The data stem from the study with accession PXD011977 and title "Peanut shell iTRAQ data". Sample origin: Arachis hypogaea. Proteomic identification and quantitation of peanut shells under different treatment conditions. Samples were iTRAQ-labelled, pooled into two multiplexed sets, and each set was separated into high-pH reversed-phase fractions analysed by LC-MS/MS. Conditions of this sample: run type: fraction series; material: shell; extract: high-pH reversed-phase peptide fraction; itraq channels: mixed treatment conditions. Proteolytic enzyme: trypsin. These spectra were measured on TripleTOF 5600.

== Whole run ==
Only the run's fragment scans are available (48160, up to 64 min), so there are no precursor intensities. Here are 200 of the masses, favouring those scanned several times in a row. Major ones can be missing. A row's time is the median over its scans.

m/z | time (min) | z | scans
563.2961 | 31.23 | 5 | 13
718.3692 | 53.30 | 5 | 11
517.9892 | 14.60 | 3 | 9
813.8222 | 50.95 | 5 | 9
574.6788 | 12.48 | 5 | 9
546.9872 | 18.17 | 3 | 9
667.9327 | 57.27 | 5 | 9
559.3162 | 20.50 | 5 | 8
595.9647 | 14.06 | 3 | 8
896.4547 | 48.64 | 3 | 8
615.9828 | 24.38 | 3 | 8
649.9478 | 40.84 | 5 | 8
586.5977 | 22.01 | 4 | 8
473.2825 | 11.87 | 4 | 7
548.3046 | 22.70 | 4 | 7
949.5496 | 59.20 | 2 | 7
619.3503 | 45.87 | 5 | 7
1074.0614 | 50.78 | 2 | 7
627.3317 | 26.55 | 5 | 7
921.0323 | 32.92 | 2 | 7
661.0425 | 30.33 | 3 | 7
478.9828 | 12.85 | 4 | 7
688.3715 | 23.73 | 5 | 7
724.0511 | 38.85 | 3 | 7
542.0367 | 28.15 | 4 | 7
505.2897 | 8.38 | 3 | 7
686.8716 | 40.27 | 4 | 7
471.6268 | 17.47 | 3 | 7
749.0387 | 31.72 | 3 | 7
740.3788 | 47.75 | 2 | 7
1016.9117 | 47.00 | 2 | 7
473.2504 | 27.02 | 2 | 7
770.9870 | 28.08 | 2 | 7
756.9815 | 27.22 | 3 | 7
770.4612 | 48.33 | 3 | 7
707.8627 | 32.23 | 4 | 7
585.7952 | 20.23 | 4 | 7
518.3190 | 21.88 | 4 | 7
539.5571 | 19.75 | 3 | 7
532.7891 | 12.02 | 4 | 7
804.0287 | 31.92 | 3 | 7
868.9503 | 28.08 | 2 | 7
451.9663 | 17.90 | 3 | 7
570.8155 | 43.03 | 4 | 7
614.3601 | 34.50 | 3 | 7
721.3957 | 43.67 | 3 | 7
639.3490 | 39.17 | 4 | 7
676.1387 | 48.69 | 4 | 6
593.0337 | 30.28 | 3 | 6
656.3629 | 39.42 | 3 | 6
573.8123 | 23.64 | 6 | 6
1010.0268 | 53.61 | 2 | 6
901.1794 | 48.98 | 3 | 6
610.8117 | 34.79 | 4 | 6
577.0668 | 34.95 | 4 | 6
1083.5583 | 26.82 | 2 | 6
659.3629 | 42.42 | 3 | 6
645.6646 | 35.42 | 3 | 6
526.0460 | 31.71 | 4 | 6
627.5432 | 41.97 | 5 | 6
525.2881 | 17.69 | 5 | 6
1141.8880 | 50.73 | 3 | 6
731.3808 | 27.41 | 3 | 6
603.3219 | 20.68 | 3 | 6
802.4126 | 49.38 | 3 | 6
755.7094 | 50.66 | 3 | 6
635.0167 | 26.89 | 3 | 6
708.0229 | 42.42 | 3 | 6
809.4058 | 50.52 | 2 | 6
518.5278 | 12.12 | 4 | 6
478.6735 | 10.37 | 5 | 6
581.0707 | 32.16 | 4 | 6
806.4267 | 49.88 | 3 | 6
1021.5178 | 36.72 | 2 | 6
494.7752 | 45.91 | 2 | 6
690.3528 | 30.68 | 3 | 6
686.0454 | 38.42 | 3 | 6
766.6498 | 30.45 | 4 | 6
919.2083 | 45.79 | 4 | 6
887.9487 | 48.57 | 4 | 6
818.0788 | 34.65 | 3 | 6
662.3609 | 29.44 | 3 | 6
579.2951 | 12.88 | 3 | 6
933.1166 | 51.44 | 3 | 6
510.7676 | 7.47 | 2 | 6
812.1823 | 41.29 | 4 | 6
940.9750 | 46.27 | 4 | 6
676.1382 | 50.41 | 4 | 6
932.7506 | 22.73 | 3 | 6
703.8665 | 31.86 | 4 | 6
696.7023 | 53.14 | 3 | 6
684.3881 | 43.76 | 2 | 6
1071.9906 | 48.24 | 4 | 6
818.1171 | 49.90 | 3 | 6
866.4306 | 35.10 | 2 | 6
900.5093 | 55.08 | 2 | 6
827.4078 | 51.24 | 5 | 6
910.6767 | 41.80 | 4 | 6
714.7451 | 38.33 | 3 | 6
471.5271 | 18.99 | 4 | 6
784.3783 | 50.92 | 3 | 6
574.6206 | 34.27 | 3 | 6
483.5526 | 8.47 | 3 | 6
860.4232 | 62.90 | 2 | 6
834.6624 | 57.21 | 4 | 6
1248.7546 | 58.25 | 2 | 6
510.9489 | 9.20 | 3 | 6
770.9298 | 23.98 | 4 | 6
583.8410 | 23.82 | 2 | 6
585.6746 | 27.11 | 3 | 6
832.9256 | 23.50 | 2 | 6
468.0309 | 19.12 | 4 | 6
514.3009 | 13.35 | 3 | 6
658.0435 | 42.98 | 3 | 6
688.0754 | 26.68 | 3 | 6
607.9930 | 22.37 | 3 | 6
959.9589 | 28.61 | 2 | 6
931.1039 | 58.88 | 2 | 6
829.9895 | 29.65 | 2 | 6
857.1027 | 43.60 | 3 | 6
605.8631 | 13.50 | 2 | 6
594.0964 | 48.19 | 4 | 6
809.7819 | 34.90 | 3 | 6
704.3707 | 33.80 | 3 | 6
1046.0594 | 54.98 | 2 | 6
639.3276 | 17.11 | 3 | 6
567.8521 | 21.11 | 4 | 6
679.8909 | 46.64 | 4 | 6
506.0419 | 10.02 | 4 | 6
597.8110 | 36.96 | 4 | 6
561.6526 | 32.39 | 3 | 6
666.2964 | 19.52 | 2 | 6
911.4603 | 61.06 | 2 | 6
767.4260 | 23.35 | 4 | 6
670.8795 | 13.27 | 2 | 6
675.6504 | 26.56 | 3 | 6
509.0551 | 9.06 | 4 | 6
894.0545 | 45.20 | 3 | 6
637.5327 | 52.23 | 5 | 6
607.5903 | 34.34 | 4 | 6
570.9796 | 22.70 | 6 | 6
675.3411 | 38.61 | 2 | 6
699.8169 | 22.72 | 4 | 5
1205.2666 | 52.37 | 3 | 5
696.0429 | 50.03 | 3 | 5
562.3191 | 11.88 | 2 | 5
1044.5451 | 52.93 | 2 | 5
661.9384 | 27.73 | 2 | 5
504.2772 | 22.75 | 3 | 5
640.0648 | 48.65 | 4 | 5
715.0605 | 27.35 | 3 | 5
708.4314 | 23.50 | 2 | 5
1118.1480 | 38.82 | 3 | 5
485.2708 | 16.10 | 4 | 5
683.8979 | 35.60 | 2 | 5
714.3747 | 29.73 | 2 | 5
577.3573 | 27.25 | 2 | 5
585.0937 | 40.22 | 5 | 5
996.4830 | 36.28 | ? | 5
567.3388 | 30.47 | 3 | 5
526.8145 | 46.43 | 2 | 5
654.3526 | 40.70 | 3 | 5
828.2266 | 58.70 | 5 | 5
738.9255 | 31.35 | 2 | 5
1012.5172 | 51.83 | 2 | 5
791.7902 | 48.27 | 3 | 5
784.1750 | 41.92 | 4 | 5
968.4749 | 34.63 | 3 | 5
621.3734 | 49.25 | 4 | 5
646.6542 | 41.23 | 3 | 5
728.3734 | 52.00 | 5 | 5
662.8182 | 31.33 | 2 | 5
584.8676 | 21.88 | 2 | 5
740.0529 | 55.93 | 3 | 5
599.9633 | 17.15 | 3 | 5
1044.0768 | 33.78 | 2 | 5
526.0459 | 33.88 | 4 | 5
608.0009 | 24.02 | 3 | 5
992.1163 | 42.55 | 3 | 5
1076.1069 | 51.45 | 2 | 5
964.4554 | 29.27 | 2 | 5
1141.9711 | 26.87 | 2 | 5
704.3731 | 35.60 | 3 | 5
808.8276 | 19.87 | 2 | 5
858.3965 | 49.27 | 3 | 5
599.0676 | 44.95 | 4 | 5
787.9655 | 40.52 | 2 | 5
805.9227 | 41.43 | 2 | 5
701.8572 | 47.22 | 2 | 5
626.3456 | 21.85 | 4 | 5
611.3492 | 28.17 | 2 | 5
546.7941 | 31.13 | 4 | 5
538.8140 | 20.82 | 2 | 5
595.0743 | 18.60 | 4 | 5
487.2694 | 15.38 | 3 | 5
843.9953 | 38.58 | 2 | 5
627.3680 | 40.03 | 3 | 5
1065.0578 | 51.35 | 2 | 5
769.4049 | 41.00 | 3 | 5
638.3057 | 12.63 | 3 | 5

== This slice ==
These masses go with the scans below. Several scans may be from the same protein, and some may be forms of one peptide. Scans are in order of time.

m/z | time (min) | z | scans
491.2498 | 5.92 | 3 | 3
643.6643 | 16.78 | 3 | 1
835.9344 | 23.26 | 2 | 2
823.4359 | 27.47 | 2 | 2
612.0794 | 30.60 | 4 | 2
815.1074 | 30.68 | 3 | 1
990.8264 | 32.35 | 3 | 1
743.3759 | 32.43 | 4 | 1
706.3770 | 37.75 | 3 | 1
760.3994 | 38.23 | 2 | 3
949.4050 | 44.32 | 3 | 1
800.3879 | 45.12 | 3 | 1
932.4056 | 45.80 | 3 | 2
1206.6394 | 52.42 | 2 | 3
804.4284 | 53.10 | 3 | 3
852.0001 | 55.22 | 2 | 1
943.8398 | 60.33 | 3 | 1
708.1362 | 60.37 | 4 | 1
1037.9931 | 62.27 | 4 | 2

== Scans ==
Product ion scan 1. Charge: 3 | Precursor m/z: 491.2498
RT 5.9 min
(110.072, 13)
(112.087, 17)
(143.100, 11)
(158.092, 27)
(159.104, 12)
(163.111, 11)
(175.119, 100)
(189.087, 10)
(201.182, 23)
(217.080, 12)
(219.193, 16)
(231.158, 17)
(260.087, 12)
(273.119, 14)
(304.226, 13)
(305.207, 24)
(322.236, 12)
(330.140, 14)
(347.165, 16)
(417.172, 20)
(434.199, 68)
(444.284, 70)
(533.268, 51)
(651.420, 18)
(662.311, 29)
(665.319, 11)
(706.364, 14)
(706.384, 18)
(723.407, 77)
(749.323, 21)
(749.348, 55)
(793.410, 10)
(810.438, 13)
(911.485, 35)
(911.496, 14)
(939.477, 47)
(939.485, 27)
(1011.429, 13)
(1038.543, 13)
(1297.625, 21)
Possible identities:
  (itraq8)-RFDSEVSGDR, probability 99%
Ion assignments: y1 +R 175.119 | y3 +GD 347.165 | y4 +S 434.199 | y5 +V 533.268 | y6 +E 662.311 | y7 +S 749.348 | y9 +FD 1011.429 | b1(2+) +(itraq8)-R 231.158 | b3 +FD 723.407 | b4 +S 810.438 | b5 +E 939.485 | b6 +V 1038.543 | b9 +SGD 1297.625 | y1-NH3 158.092 | y2-NH3 273.119 | y3-NH3 330.140 | y4-NH3 417.172 | b3-NH3 706.384 | b4-NH3 793.410 | a5 911.485 | SE-CO internal 189.087 | SE internal 217.080 | SGD internal 260.087 | imm R-NH3 112.087

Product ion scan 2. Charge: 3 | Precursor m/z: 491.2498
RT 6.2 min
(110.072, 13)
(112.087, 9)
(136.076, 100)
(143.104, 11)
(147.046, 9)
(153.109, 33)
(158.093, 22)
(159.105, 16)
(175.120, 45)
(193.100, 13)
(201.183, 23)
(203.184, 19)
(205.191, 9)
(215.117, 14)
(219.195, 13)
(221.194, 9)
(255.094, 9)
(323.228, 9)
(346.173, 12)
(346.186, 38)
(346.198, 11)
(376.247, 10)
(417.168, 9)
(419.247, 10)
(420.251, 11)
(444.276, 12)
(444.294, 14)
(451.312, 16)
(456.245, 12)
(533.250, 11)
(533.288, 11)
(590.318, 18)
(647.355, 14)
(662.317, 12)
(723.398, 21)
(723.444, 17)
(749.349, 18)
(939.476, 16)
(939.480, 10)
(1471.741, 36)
The same precursor as scan 1 and at about the same time. Recurring here: scan 1's b5, y1, y6 and y7.
Possible identities:
  (itraq8)-RFDSEVSGDR, probability 90%
Ion assignments: y1 +R 175.120 | y6 662.317 | y7 +S 749.349 | b5 939.480 | y1-NH3 158.093 | imm R-NH3 112.087

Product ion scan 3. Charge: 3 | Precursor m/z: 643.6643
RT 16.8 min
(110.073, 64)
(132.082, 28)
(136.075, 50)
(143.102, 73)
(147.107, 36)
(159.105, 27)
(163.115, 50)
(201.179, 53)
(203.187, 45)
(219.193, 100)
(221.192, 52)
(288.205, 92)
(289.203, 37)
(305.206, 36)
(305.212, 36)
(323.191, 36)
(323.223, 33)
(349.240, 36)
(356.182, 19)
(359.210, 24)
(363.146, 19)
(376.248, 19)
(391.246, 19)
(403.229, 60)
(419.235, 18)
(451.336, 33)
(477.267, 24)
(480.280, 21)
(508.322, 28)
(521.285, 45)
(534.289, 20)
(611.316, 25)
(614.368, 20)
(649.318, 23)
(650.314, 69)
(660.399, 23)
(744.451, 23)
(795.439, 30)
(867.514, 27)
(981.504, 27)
Possible identities:
  (itraq8)-SEELGQGEAIAHN(deam)LR, probability 70%
Ion assignments: y2 +LR 288.205 | y3 +N(deam) 403.229 | y5 +AH 611.316 | y7 +AI 795.439 | y9 +GE 981.504 | b2 +(itraq8)-SE 521.285 | b3 +E 650.314 | imm H 110.073 | intact tag 305.212

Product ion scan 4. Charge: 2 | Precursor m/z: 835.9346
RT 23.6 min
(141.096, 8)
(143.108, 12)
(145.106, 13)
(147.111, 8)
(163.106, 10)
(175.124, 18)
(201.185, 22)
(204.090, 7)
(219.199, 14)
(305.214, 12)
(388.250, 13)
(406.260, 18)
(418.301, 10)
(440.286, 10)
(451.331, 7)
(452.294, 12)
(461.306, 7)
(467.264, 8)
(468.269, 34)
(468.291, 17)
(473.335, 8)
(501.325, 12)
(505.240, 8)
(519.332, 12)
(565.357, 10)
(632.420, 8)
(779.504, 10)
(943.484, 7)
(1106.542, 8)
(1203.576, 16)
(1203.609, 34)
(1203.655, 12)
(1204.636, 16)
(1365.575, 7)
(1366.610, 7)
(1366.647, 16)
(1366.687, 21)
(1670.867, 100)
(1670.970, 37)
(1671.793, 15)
Possible identities:
  (itraq8)-YPSLNVQENFR, probability 60%
Ion assignments: y9 1106.542 | y10 +P 1203.609 | b1 +(itraq8)-Y 468.269 | a1 440.286 | intact tag 305.214

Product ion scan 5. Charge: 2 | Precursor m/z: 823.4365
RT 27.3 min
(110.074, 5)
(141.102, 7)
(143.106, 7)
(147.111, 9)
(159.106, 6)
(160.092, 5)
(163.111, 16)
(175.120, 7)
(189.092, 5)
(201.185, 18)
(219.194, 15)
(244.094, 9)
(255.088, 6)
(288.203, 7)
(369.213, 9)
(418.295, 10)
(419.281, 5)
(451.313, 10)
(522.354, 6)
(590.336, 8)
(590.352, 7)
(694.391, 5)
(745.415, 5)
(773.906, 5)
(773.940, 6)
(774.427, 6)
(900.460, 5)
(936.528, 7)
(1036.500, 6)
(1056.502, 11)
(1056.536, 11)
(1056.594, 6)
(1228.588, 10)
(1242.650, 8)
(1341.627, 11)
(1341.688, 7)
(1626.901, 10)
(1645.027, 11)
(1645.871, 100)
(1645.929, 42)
Possible identities:
  (itraq8)-LGN(deam)GVQAYISYR, probability 50%
Ion assignments: y1 +R 175.120 | y7 900.460 | y9 +GV 1056.536 | y11 +GN(deam) 1228.588 | b1 +(itraq8)-L 418.295 | b3 +GN(deam) 590.352

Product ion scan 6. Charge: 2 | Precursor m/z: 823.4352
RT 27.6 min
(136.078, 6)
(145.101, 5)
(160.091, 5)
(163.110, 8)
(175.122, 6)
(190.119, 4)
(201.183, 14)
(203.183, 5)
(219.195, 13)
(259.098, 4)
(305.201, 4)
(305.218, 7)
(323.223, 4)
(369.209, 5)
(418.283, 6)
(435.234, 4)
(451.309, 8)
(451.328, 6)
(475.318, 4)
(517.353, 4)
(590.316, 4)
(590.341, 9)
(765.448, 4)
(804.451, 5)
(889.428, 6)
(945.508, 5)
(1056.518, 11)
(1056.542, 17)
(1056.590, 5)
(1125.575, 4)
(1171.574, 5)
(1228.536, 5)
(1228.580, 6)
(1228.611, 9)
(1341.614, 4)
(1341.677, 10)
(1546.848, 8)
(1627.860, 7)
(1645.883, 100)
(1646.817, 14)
Possible identities:
  (itraq8)-LGN(deam)GVQAYISYR, probability 60%
Ion assignments: y1 +R 175.122 | y9 1056.542 | y10 +N(deam) 1171.574 | y11 +G 1228.611 | b2 +(itraq8)-LG 475.318 | b3 +N(deam) 590.341 | parent 1645.883 | imm Y 136.078

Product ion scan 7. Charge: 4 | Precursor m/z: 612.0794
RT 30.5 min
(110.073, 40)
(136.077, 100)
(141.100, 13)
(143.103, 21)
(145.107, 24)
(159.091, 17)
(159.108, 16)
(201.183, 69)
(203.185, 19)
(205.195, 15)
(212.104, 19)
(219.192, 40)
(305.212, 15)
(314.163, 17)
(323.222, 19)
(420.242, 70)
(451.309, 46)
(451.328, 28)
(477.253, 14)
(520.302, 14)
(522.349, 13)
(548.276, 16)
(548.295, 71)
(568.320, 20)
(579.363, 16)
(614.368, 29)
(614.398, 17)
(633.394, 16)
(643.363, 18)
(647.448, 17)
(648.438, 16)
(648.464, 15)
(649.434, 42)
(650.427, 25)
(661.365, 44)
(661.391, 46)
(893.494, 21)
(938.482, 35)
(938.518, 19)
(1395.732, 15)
Possible identities:
  (itraq8)-DQLYNLQMLEAAHYK(itraq8), probability 90%
Ion assignments: y1 +K(itraq8) 451.309 | y2 +Y 614.368 | y5 +AAH 893.494 | y7(2+) +LE 568.320 | b1 +(itraq8)-D 420.242 | b2 +Q 548.295 | b3 +L 661.391 | b5 +YN 938.482 | b3-H2O 643.363 | a2 520.302 | a3 633.394 | imm H 110.073 | imm Y 136.077 | intact tag 305.212

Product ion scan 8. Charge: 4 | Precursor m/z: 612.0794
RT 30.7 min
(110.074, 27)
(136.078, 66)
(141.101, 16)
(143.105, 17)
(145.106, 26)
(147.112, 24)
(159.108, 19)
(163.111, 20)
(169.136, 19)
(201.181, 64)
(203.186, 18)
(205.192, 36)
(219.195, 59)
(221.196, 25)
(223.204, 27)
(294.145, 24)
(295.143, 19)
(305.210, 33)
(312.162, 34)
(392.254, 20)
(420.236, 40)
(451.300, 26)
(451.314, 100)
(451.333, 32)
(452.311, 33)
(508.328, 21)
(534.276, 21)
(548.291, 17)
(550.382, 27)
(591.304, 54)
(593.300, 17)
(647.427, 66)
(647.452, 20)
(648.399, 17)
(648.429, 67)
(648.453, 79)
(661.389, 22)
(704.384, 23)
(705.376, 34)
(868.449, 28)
The same precursor as scan 7 and at about the same time. The peaks in common include scan 7's b1, b2, b3 and y1.
Possible identities:
  (itraq8)-DQLYNLQMLEAAHYK(itraq8), probability 90%
Ion assignments: y1 +K(itraq8) 451.314 | b1 +(itraq8)-D 420.236 | b2 +Q 548.291 | b3 +L 661.389 | imm Y 136.078 | intact tag 305.210

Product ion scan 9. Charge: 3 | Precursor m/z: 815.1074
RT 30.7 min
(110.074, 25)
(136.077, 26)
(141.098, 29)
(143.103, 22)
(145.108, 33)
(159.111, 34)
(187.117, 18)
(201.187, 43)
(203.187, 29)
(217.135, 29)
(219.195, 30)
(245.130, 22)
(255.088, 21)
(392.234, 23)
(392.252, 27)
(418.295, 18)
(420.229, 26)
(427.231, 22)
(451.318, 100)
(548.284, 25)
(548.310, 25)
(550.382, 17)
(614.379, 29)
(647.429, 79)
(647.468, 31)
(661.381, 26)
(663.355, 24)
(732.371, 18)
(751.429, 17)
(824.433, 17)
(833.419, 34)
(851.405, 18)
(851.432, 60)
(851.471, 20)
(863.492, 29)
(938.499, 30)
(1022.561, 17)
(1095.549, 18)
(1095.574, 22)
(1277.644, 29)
Possible identities:
  (itraq8)-SPSSSTPFLSVSVTDPVK(itraq8), probability 90%
Ion assignments: y1 +K(itraq8) 451.318 | y2 +V 550.382 | y3 +P 647.429 | y5 +TD 863.492 | b1 +(itraq8)-S 392.252 | b4 +PSS 663.355 | b6 +ST 851.432 | b8 +PF 1095.574 | b5-H2O 732.371 | b6-H2O 833.419 | b10-H2O 1277.644

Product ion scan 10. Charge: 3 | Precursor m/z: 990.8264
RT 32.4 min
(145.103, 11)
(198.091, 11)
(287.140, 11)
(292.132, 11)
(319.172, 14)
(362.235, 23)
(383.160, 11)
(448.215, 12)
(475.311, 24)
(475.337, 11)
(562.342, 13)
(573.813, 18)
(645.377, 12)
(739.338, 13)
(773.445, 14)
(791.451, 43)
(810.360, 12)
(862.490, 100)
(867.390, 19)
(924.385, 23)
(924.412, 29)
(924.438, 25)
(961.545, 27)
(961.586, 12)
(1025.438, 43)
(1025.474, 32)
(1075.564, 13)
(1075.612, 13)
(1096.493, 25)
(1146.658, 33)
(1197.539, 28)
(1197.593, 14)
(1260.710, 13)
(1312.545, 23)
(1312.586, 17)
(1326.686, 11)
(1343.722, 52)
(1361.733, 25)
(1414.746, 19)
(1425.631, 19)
Possible identities:
  (itraq8)-GISTQAVNANTAILDTATGGAYQESGR, probability 99%
Ion assignments: y3 +SGR 319.172 | y4 +E 448.215 | y6 +YQ 739.338 | y7 +A 810.360 | y8 +G 867.390 | y9 +G 924.412 | y10 +T 1025.474 | y11 +A 1096.493 | y12 +T 1197.539 | y13 +D 1312.586 | b1 +(itraq8)-G 362.235 | b2 +I 475.311 | b3 +S 562.342 | b5 +TQ 791.451 | b6 +A 862.490 | b7 +V 961.545 | b8 +N 1075.612 | b9 +A 1146.658 | b10 +N 1260.710 | b11 +T 1361.733 | b4-H2O 645.377 | b5-H2O 773.445 | b11-H2O 1343.722 | b12-H2O 1414.746

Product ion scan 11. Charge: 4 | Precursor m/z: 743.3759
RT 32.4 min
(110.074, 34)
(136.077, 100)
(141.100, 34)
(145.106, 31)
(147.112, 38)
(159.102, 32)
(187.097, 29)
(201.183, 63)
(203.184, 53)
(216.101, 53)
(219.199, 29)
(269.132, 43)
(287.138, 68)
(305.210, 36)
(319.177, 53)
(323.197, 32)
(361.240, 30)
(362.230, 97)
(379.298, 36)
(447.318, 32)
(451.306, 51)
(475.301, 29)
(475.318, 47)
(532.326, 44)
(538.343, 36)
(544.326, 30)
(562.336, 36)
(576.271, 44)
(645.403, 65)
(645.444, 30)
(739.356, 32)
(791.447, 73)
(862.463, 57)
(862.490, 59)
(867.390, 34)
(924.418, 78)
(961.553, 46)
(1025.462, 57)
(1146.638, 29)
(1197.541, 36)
Same neutral mass as scan 10, in a different charge state and at about the same time. The peaks in common include that scan's b6, b7, b9, y3, y8, y9, y10 and y12.
Possible identities:
  (itraq8)-GISTQAVNANTAILDTATGGAYQESGR, probability 90%
Ion assignments: y3 +SGR 319.177 | y5 +QE 576.271 | y8 +GAY 867.390 | y9 +G 924.418 | y10 +T 1025.462 | y12 +TA 1197.541 | b1 +(itraq8)-G 362.230 | b2 +I 475.318 | b5 +STQ 791.447 | b6 +A 862.490 | b7 +V 961.553 | b9 +NA 1146.638 | y4-NH3(2+) 216.101 | a2 447.318 | imm Y 136.077 | intact tag 305.210

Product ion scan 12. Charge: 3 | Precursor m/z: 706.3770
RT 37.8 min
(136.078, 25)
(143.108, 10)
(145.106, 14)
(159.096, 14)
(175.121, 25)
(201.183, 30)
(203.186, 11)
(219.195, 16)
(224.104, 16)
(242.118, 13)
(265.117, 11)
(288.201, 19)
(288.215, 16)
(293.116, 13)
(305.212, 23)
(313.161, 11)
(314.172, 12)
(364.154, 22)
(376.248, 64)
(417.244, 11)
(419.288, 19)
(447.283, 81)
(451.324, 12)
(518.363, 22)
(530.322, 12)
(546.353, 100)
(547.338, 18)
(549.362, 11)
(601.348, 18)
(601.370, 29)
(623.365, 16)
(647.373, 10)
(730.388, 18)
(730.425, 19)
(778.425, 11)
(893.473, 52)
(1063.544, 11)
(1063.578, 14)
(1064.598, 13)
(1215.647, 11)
Possible identities:
  (itraq8)-LDGSEIPRTWNAANLR, probability 55%
Ion assignments: y1 +R 175.121 | y2 +L 288.201 | b10(2+) 730.388 | y11-H2O(2+) 647.373 | b11-H2O(2+) 778.425 | intact tag 305.212

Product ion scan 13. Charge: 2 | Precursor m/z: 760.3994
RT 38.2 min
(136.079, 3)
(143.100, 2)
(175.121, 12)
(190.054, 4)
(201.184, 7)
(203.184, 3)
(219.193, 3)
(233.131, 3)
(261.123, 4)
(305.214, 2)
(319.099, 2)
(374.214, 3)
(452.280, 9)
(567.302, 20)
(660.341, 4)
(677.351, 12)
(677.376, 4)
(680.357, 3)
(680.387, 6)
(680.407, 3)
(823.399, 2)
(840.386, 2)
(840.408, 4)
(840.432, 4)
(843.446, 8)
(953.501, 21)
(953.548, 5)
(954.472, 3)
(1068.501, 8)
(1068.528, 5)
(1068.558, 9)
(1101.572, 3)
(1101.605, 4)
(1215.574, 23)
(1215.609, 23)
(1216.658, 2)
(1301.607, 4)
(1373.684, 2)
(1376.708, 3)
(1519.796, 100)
Possible identities:
  (itraq8)-FDIYPYLER, probability 99%
Ion assignments: y1 +R 175.121 | y5 677.351 | y6 +Y 840.432 | y7 +I 953.501 | y8 +D 1068.528 | b1 +(itraq8)-F 452.280 | b2 +D 567.302 | b3 +I 680.387 | b4 +Y 843.446 | b7 +PYL 1216.658 | y5-NH3 660.341 | y6-NH3 823.399 | parent 1519.796

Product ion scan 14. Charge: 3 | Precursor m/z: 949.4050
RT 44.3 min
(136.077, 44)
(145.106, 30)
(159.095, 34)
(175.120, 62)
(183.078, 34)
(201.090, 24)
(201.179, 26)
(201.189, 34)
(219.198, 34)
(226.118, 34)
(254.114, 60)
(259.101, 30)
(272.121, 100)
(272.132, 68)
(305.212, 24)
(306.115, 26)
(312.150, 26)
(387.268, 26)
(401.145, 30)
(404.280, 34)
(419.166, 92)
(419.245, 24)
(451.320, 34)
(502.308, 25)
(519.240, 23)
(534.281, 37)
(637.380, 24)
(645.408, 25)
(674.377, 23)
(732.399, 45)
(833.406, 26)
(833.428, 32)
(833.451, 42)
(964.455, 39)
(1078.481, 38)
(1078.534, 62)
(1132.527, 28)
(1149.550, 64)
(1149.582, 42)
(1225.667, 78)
Possible identities:
  (ac)-ASAM(ox)VEDTSFEDDQLANMTTEDIVR, probability 90%
Ion assignments: y1 +R 175.120 | y3 +IV 387.268 | y4 +D 502.308 | y6 +TE 732.399 | y7 +T 833.428 | y9 +NM 1078.534 | y10 +A 1149.550 | b2 +(ac)-AS 201.090 | b3 +A 272.121 | b4 +M(ox) 419.166 | y10-NH3 1132.527 | b2-H2O 183.078 | b3-H2O 254.114 | b4-H2O 401.145 | SAM(ox) internal 306.115

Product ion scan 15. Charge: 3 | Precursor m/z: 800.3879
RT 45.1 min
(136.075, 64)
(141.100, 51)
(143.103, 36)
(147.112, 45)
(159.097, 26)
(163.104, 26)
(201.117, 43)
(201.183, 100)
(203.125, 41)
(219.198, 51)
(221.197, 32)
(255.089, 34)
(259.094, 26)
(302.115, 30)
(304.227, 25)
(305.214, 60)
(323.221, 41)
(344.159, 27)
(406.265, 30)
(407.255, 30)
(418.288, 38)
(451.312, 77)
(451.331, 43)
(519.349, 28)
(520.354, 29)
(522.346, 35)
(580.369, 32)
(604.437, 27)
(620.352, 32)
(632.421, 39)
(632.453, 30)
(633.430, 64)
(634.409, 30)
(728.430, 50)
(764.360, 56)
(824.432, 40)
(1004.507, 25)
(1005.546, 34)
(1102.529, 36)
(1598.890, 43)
Possible identities:
  (itraq8)-ISDGFYDLYGTVTESNSAR, probability 60%
Ion assignments: y7 764.360 | b3 +(itraq8)-ISD 620.352 | b5 +GF 824.432 | b7 +YD 1102.529 | imm Y 136.075 | intact tag 305.214

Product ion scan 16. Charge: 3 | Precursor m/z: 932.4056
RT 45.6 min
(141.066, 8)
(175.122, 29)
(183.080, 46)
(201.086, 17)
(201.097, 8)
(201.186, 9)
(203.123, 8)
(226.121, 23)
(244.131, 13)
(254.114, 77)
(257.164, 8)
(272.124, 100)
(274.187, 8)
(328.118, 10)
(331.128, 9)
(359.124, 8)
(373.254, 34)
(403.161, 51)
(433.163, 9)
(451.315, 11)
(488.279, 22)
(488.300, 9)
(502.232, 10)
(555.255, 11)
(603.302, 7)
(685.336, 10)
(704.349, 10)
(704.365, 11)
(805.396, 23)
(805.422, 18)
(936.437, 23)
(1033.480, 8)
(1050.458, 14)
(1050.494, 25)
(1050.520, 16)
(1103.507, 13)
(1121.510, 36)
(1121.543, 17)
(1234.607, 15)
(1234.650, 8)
Possible identities:
  (ac)-ASAMVEDTNLEDDQLANMTTDDVVR, probability 99%
Ion assignments: y1 +R 175.122 | y2 +V 274.187 | y3 +V 373.254 | y4 +D 488.279 | y5 +D 603.302 | y6 +T 704.365 | y7 +T 805.396 | y8 +M 936.437 | y9 +N 1050.494 | y10 +A 1121.510 | y11 +L 1234.607 | b2 +(ac)-AS 201.086 | b3 +A 272.124 | b4 +M 403.161 | b5 +V 502.232 | y2-NH3 257.164 | y9-NH3 1033.480 | y10-H2O 1103.507 | b2-H2O 183.080 | b3-H2O 254.114 | a3 244.131

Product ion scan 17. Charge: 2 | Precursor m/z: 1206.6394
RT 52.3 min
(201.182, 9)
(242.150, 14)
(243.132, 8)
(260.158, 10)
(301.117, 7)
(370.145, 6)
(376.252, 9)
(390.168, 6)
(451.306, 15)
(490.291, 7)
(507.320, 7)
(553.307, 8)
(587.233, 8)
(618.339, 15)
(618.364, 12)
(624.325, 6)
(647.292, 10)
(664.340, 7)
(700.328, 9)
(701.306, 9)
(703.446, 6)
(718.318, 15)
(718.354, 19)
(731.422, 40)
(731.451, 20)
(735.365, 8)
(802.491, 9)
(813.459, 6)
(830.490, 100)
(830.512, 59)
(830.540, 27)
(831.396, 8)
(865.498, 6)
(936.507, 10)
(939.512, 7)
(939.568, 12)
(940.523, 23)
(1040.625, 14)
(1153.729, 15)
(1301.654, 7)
Possible identities:
  (itraq8)-ANQLVPLLNDAGAIANN(deam)SAQL, probability 75%
  (itraq8)-ANQLVPLLNDAGAIAN(deam)NSAQL, probability 10%
Ion assignments, taking the likeliest candidate: y2 +QL 260.158 | y6 647.292 | y7 +A 718.318 | b1 +(itraq8)-A 376.252 | b2 +N 490.291 | b3 +Q 618.339 | b4 +L 731.422 | b5 +V 830.512 | b7 +PL 1040.625 | b8 +L 1153.729 | y2-H2O 242.150 | y2-NH3 243.132 | y7-H2O 700.328 | y7-NH3 701.306 | b5-NH3 813.459

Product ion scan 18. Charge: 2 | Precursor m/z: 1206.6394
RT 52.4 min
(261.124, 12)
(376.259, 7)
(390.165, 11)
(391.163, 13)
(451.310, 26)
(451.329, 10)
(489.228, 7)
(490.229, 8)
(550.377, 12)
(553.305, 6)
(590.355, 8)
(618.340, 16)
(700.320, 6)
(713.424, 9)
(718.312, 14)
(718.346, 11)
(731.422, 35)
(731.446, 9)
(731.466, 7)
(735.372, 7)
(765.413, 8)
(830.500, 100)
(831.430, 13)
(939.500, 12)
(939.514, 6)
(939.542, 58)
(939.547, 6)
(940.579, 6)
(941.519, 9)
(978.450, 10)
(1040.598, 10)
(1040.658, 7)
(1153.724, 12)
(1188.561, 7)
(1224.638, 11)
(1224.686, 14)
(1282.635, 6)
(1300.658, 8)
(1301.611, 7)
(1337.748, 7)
Possible identities:
  (itraq8)-ANQLVPLLNDAGAIANN(deam)SAQL, probability 30%
  (itraq8)-ANQLVPLLNDAGAIAN(deam)NSAQL, probability 30%
  (itraq8)-ANQLVPLLNDAGAIANNSAQ(deam)L, probability 10%
The fragments leave the site open.
Ion assignments, taking the likeliest candidate: y7 718.346 | y8 +I 831.430 | b1 +(itraq8)-A 376.259 | b3 +NQ 618.340 | b4 +L 731.446 | b5 +V 830.500 | b7 +PL 1040.658 | b8 +L 1153.724 | y7-H2O 700.320 | b4-H2O 713.424 | a3 590.355 | PLLND internal 553.305

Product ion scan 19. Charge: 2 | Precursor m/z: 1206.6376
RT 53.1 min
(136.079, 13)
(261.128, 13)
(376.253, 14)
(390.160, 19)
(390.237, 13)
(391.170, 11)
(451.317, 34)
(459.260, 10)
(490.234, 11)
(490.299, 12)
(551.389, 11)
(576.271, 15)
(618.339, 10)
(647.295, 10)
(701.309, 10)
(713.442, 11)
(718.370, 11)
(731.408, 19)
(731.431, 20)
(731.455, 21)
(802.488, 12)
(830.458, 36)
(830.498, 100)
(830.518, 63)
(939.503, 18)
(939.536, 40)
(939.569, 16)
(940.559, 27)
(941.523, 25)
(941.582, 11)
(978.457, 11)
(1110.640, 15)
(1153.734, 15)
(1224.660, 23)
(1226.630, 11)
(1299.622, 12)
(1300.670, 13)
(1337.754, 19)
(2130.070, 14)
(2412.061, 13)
Possible identities:
  (itraq8)-ANQLVPLLNDAGAIANN(deam)SAQL, probability 30%
  (itraq8)-ANQLVPLLNDAGAIAN(deam)NSAQL, probability 15%
  (itraq8)-ANQLVPLLNDAGAIANNSAQ(deam)L, probability 10%
Ion assignments, taking the likeliest candidate: y6 647.295 | b1 +(itraq8)-A 376.253 | b2 +N 490.299 | b4 +QL 731.431 | b5 +V 830.498 | b8 +PLL 1153.734 | y7-NH3 701.309

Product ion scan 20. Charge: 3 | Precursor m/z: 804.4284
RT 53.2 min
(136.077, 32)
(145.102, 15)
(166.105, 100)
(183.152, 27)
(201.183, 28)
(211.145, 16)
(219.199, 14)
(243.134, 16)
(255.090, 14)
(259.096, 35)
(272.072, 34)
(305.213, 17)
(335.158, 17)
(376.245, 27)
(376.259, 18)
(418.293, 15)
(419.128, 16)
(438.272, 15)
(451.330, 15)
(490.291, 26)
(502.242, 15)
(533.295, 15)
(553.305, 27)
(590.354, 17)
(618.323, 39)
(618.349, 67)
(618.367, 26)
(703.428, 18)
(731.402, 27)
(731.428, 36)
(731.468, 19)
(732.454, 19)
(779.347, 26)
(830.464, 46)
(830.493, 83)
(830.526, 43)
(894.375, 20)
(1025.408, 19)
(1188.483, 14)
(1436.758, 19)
Possible identities:
  (itraq8)-ANQLVPLLNDAGAIANNSAQL, probability 90%
Ion assignments: b1 +(itraq8)-A 376.245 | b2 +N 490.291 | b3 +Q 618.349 | b4 +L 731.428 | b5 +V 830.493 | y2-NH3 243.134 | a3 590.354 | a4 703.428

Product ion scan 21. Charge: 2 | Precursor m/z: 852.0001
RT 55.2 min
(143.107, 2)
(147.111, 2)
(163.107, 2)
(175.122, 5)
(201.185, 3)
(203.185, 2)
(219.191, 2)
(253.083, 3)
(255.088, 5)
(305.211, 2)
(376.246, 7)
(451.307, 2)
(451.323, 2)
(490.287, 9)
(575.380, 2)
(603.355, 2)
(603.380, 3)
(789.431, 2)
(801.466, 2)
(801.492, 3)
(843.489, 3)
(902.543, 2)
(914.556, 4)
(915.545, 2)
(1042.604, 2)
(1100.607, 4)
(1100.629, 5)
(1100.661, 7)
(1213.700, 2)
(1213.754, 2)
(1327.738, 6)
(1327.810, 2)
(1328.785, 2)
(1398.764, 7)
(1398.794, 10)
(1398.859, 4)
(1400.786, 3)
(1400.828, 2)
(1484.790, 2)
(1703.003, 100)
Possible identities:
  (itraq8)-ANIWLGTLLLER, probability 99%
Ion assignments: y1 +R 175.122 | y7 801.492 | y8 +L 914.556 | y9 +W 1100.661 | y10 +I 1213.754 | b1 +(itraq8)-A 376.246 | b2 +N 490.287 | b3 +I 603.380 | b5 +WL 902.543 | b7-H2O 1042.604 | a3 575.380 | parent-NH3(2+) 843.489

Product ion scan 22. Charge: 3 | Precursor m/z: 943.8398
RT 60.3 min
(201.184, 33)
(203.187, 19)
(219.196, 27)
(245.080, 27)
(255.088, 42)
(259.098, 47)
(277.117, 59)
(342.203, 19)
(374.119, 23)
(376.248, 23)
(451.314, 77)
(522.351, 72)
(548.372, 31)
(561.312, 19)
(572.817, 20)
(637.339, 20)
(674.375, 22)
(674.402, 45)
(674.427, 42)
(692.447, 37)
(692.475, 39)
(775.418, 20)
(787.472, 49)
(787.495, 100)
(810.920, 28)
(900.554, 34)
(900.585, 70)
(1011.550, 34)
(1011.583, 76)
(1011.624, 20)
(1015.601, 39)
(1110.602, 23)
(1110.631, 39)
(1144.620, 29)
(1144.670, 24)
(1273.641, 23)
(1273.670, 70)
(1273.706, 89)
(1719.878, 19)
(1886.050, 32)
Possible identities:
  (itraq8)-AANILLDEEFEAVVGDFGLAK(itraq8), probability 99%
Ion assignments: y1 +K(itraq8) 451.314 | y2 +A 522.351 | y4 +GL 692.447 | y7 +GDF 1011.583 | y8 +V 1110.631 | b1 +(itraq8)-A 376.248 | b4 +ANI 674.402 | b5 +L 787.495 | b6 +L 900.585 | b7 +D 1015.601 | b8 +E 1144.670 | b9 +E 1273.706 | b13 1719.878 | EF internal 277.117 | DEE internal 374.119

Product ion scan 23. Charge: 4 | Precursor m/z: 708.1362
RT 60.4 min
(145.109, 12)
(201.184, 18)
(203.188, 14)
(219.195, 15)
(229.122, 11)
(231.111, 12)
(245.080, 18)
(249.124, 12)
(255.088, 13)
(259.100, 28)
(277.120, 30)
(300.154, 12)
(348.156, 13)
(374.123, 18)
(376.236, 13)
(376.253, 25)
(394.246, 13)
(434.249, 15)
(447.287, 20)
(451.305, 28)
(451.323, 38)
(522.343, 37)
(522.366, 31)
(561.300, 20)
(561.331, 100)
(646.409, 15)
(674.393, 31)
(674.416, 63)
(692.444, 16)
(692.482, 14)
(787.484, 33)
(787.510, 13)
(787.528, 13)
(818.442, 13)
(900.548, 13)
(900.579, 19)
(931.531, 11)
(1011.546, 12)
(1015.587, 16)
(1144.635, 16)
Same neutral mass as scan 22, in a different charge state and at about the same time. Recurring here: that scan's b1, b4, b5, b6 and y1.
Possible identities:
  (itraq8)-AANILLDEEFEAVVGDFGLAK(itraq8), probability 65%
  (itraq8)-AANILLDDEFEAVLGDFGLAK(itraq8), probability 25%
Another sequence also explains some of the peaks.
Ion assignments, taking the likeliest candidate: y1 +K(itraq8) 451.323 | b1 +(itraq8)-A 376.253 | b2 +A 447.287 | b3 +N 561.331 | b4 +I 674.416 | b5 +L 787.510 | b6 +L 900.579 | b8 +DE 1144.635 | EAV internal 300.154 | FEA internal 348.156 | DEE internal 374.123

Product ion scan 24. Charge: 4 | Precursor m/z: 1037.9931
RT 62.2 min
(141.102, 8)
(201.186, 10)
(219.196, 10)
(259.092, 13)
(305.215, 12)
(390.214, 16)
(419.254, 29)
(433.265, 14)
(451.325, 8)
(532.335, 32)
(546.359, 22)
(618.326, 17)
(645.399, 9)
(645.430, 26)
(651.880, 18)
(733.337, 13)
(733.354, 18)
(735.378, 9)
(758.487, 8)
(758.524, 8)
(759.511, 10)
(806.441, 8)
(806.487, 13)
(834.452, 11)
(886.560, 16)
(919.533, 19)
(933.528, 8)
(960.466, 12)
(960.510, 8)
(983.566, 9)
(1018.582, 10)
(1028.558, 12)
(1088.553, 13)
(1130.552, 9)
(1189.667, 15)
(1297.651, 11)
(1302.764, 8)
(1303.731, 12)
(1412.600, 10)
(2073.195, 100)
Possible identities:
  (itraq8)-QLPYLVGNIVEILEM(ox)NPEDEAEEDGANIDLDSQR, probability 90%
Ion assignments: y3 +SQR 390.214 | y5 +LD 618.326 | y6 +D 733.354 | y8 +NI 960.466 | y10 +GA 1088.553 | b1 +(itraq8)-Q 433.265 | b2 +L 546.359 | b4 +PY 806.487 | b8 1189.667 | b9 +I 1302.764 | intact tag 305.215

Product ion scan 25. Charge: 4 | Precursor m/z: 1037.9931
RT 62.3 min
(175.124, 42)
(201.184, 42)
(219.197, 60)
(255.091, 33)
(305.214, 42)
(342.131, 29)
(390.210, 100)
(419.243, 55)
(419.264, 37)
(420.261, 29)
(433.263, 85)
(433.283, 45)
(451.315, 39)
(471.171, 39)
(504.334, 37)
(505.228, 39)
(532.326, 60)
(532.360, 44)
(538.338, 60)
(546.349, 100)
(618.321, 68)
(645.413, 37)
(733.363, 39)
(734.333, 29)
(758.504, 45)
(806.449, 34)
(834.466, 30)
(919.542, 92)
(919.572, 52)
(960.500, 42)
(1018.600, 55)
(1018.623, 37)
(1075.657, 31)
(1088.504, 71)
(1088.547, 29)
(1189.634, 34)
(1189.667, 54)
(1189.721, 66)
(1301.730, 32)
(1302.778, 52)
Same precursor as scan 24 and at about the same time. The peaks in common include scan 24's b1, b2, b8, b9, y3, y5 and y10.
Possible identities:
  (itraq8)-QLPYLVGNIVEILEM(ox)NPEDEAEEDGANIDLDSQR, probability 90%
Ion assignments: y3 +SQR 390.210 | y4 +D 505.228 | y5 +L 618.321 | y10 1088.547 | b1 +(itraq8)-Q 433.263 | b2 +L 546.349 | b5 +PYL 919.542 | b6 +V 1018.623 | b7 +G 1075.657 | b8 +N 1189.667 | b9 +I 1302.778 | PED internal 342.131 | PEDE internal 471.171 | intact tag 305.214

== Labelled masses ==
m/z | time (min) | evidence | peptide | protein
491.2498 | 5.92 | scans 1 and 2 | (itraq8)-RFDSEVSGDR | AAA+ ATPase domain-containing protein (A0A444YJW3)
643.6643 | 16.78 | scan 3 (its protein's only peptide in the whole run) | (itraq8)-SEELGQGEAIAHN(deam)LR (uncertain) | accA1, if the peptide is right (rests on one peptide)
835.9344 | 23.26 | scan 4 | (itraq8)-YPSLNVQENFR (uncertain) | Porphobilinogen deaminase, chloroplastic (A0A444Z848), if the peptide is right
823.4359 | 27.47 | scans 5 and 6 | (itraq8)-LGN(deam)GVQAYISYR (uncertain) | PX domain-containing protein (A0A445E7D1), if the peptide is right
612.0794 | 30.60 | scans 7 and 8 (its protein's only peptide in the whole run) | (itraq8)-DQLYNLQMLEAAHYK(itraq8) | CCR4-NOT transcription complex subunit (A0A445EJJ1) (rests on one peptide)
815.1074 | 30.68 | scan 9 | (itraq8)-SPSSSTPFLSVSVTDPVK(itraq8) | PX domain-containing protein (A0A445E7D1)
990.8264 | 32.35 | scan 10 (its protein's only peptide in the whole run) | (itraq8)-GISTQAVNANTAILDTATGGAYQESGR | Alpha-galactosidase (A0A444X0K5) (rests on one peptide)
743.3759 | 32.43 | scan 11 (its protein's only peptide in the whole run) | (itraq8)-GISTQAVNANTAILDTATGGAYQESGR | Alpha-galactosidase (A0A444X0K5) (rests on one peptide)
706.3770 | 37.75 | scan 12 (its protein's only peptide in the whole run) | (itraq8)-LDGSEIPRTWNAANLR (uncertain) | Uncharacterized protein (A0A444YFY4), if the peptide is right (rests on one peptide)
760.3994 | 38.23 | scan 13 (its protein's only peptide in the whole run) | (itraq8)-FDIYPYLER | Sucrose synthase (A0A445DQ72) (rests on one peptide)
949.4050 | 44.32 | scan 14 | (ac)-ASAM(ox)VEDTSFEDDQLANMTTEDIVR | a variant or close relative of AAA+ ATPase domain-containing protein (A0A444YJW3)
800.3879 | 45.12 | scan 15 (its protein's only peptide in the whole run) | (itraq8)-ISDGFYDLYGTVTESNSAR (uncertain) | non-specific serine/threonine protein kinase (A0A445B1F6), if the peptide is right (rests on one peptide)
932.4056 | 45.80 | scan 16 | (ac)-ASAMVEDTNLEDDQLANMTTDDVVR | a variant or close relative of AAA+ ATPase domain-containing protein (A0A444YJW3)
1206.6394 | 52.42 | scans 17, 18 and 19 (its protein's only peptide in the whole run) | (itraq8)-ANQLVPLLNDAGAIANN(deam)SAQL (uncertain) | Glutaredoxin (A0A445C265) (rests on one peptide)
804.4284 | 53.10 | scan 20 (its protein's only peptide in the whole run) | (itraq8)-ANQLVPLLNDAGAIANNSAQL | Glutaredoxin (A0A445C265) (rests on one peptide)
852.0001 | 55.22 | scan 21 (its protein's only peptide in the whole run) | (itraq8)-ANIWLGTLLLER | COBW domain-containing protein (A0A6B9VBU7) (rests on one peptide)
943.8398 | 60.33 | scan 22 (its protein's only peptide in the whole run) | (itraq8)-AANILLDEEFEAVVGDFGLAK(itraq8) | non-specific serine/threonine protein kinase (A0A445BAG4) (rests on one peptide)
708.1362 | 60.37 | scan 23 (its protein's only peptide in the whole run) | (itraq8)-AANILLDEEFEAVVGDFGLAK(itraq8) (uncertain) | non-specific serine/threonine protein kinase (A0A445BAG4), if the peptide is right (rests on one peptide)
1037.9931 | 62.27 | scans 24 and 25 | (itraq8)-QLPYLVGNIVEILEM(ox)NPEDEAEEDGANIDLDSQR | AAA+ ATPase domain-containing protein (A0A444YJW3)

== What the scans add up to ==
- Scans 1, 2, 14, 16, 24 and 25: 4 peptides of AAA+ ATPase domain-containing protein (Ahy_B06g081011, A0A444YJW3) or of its close relatives.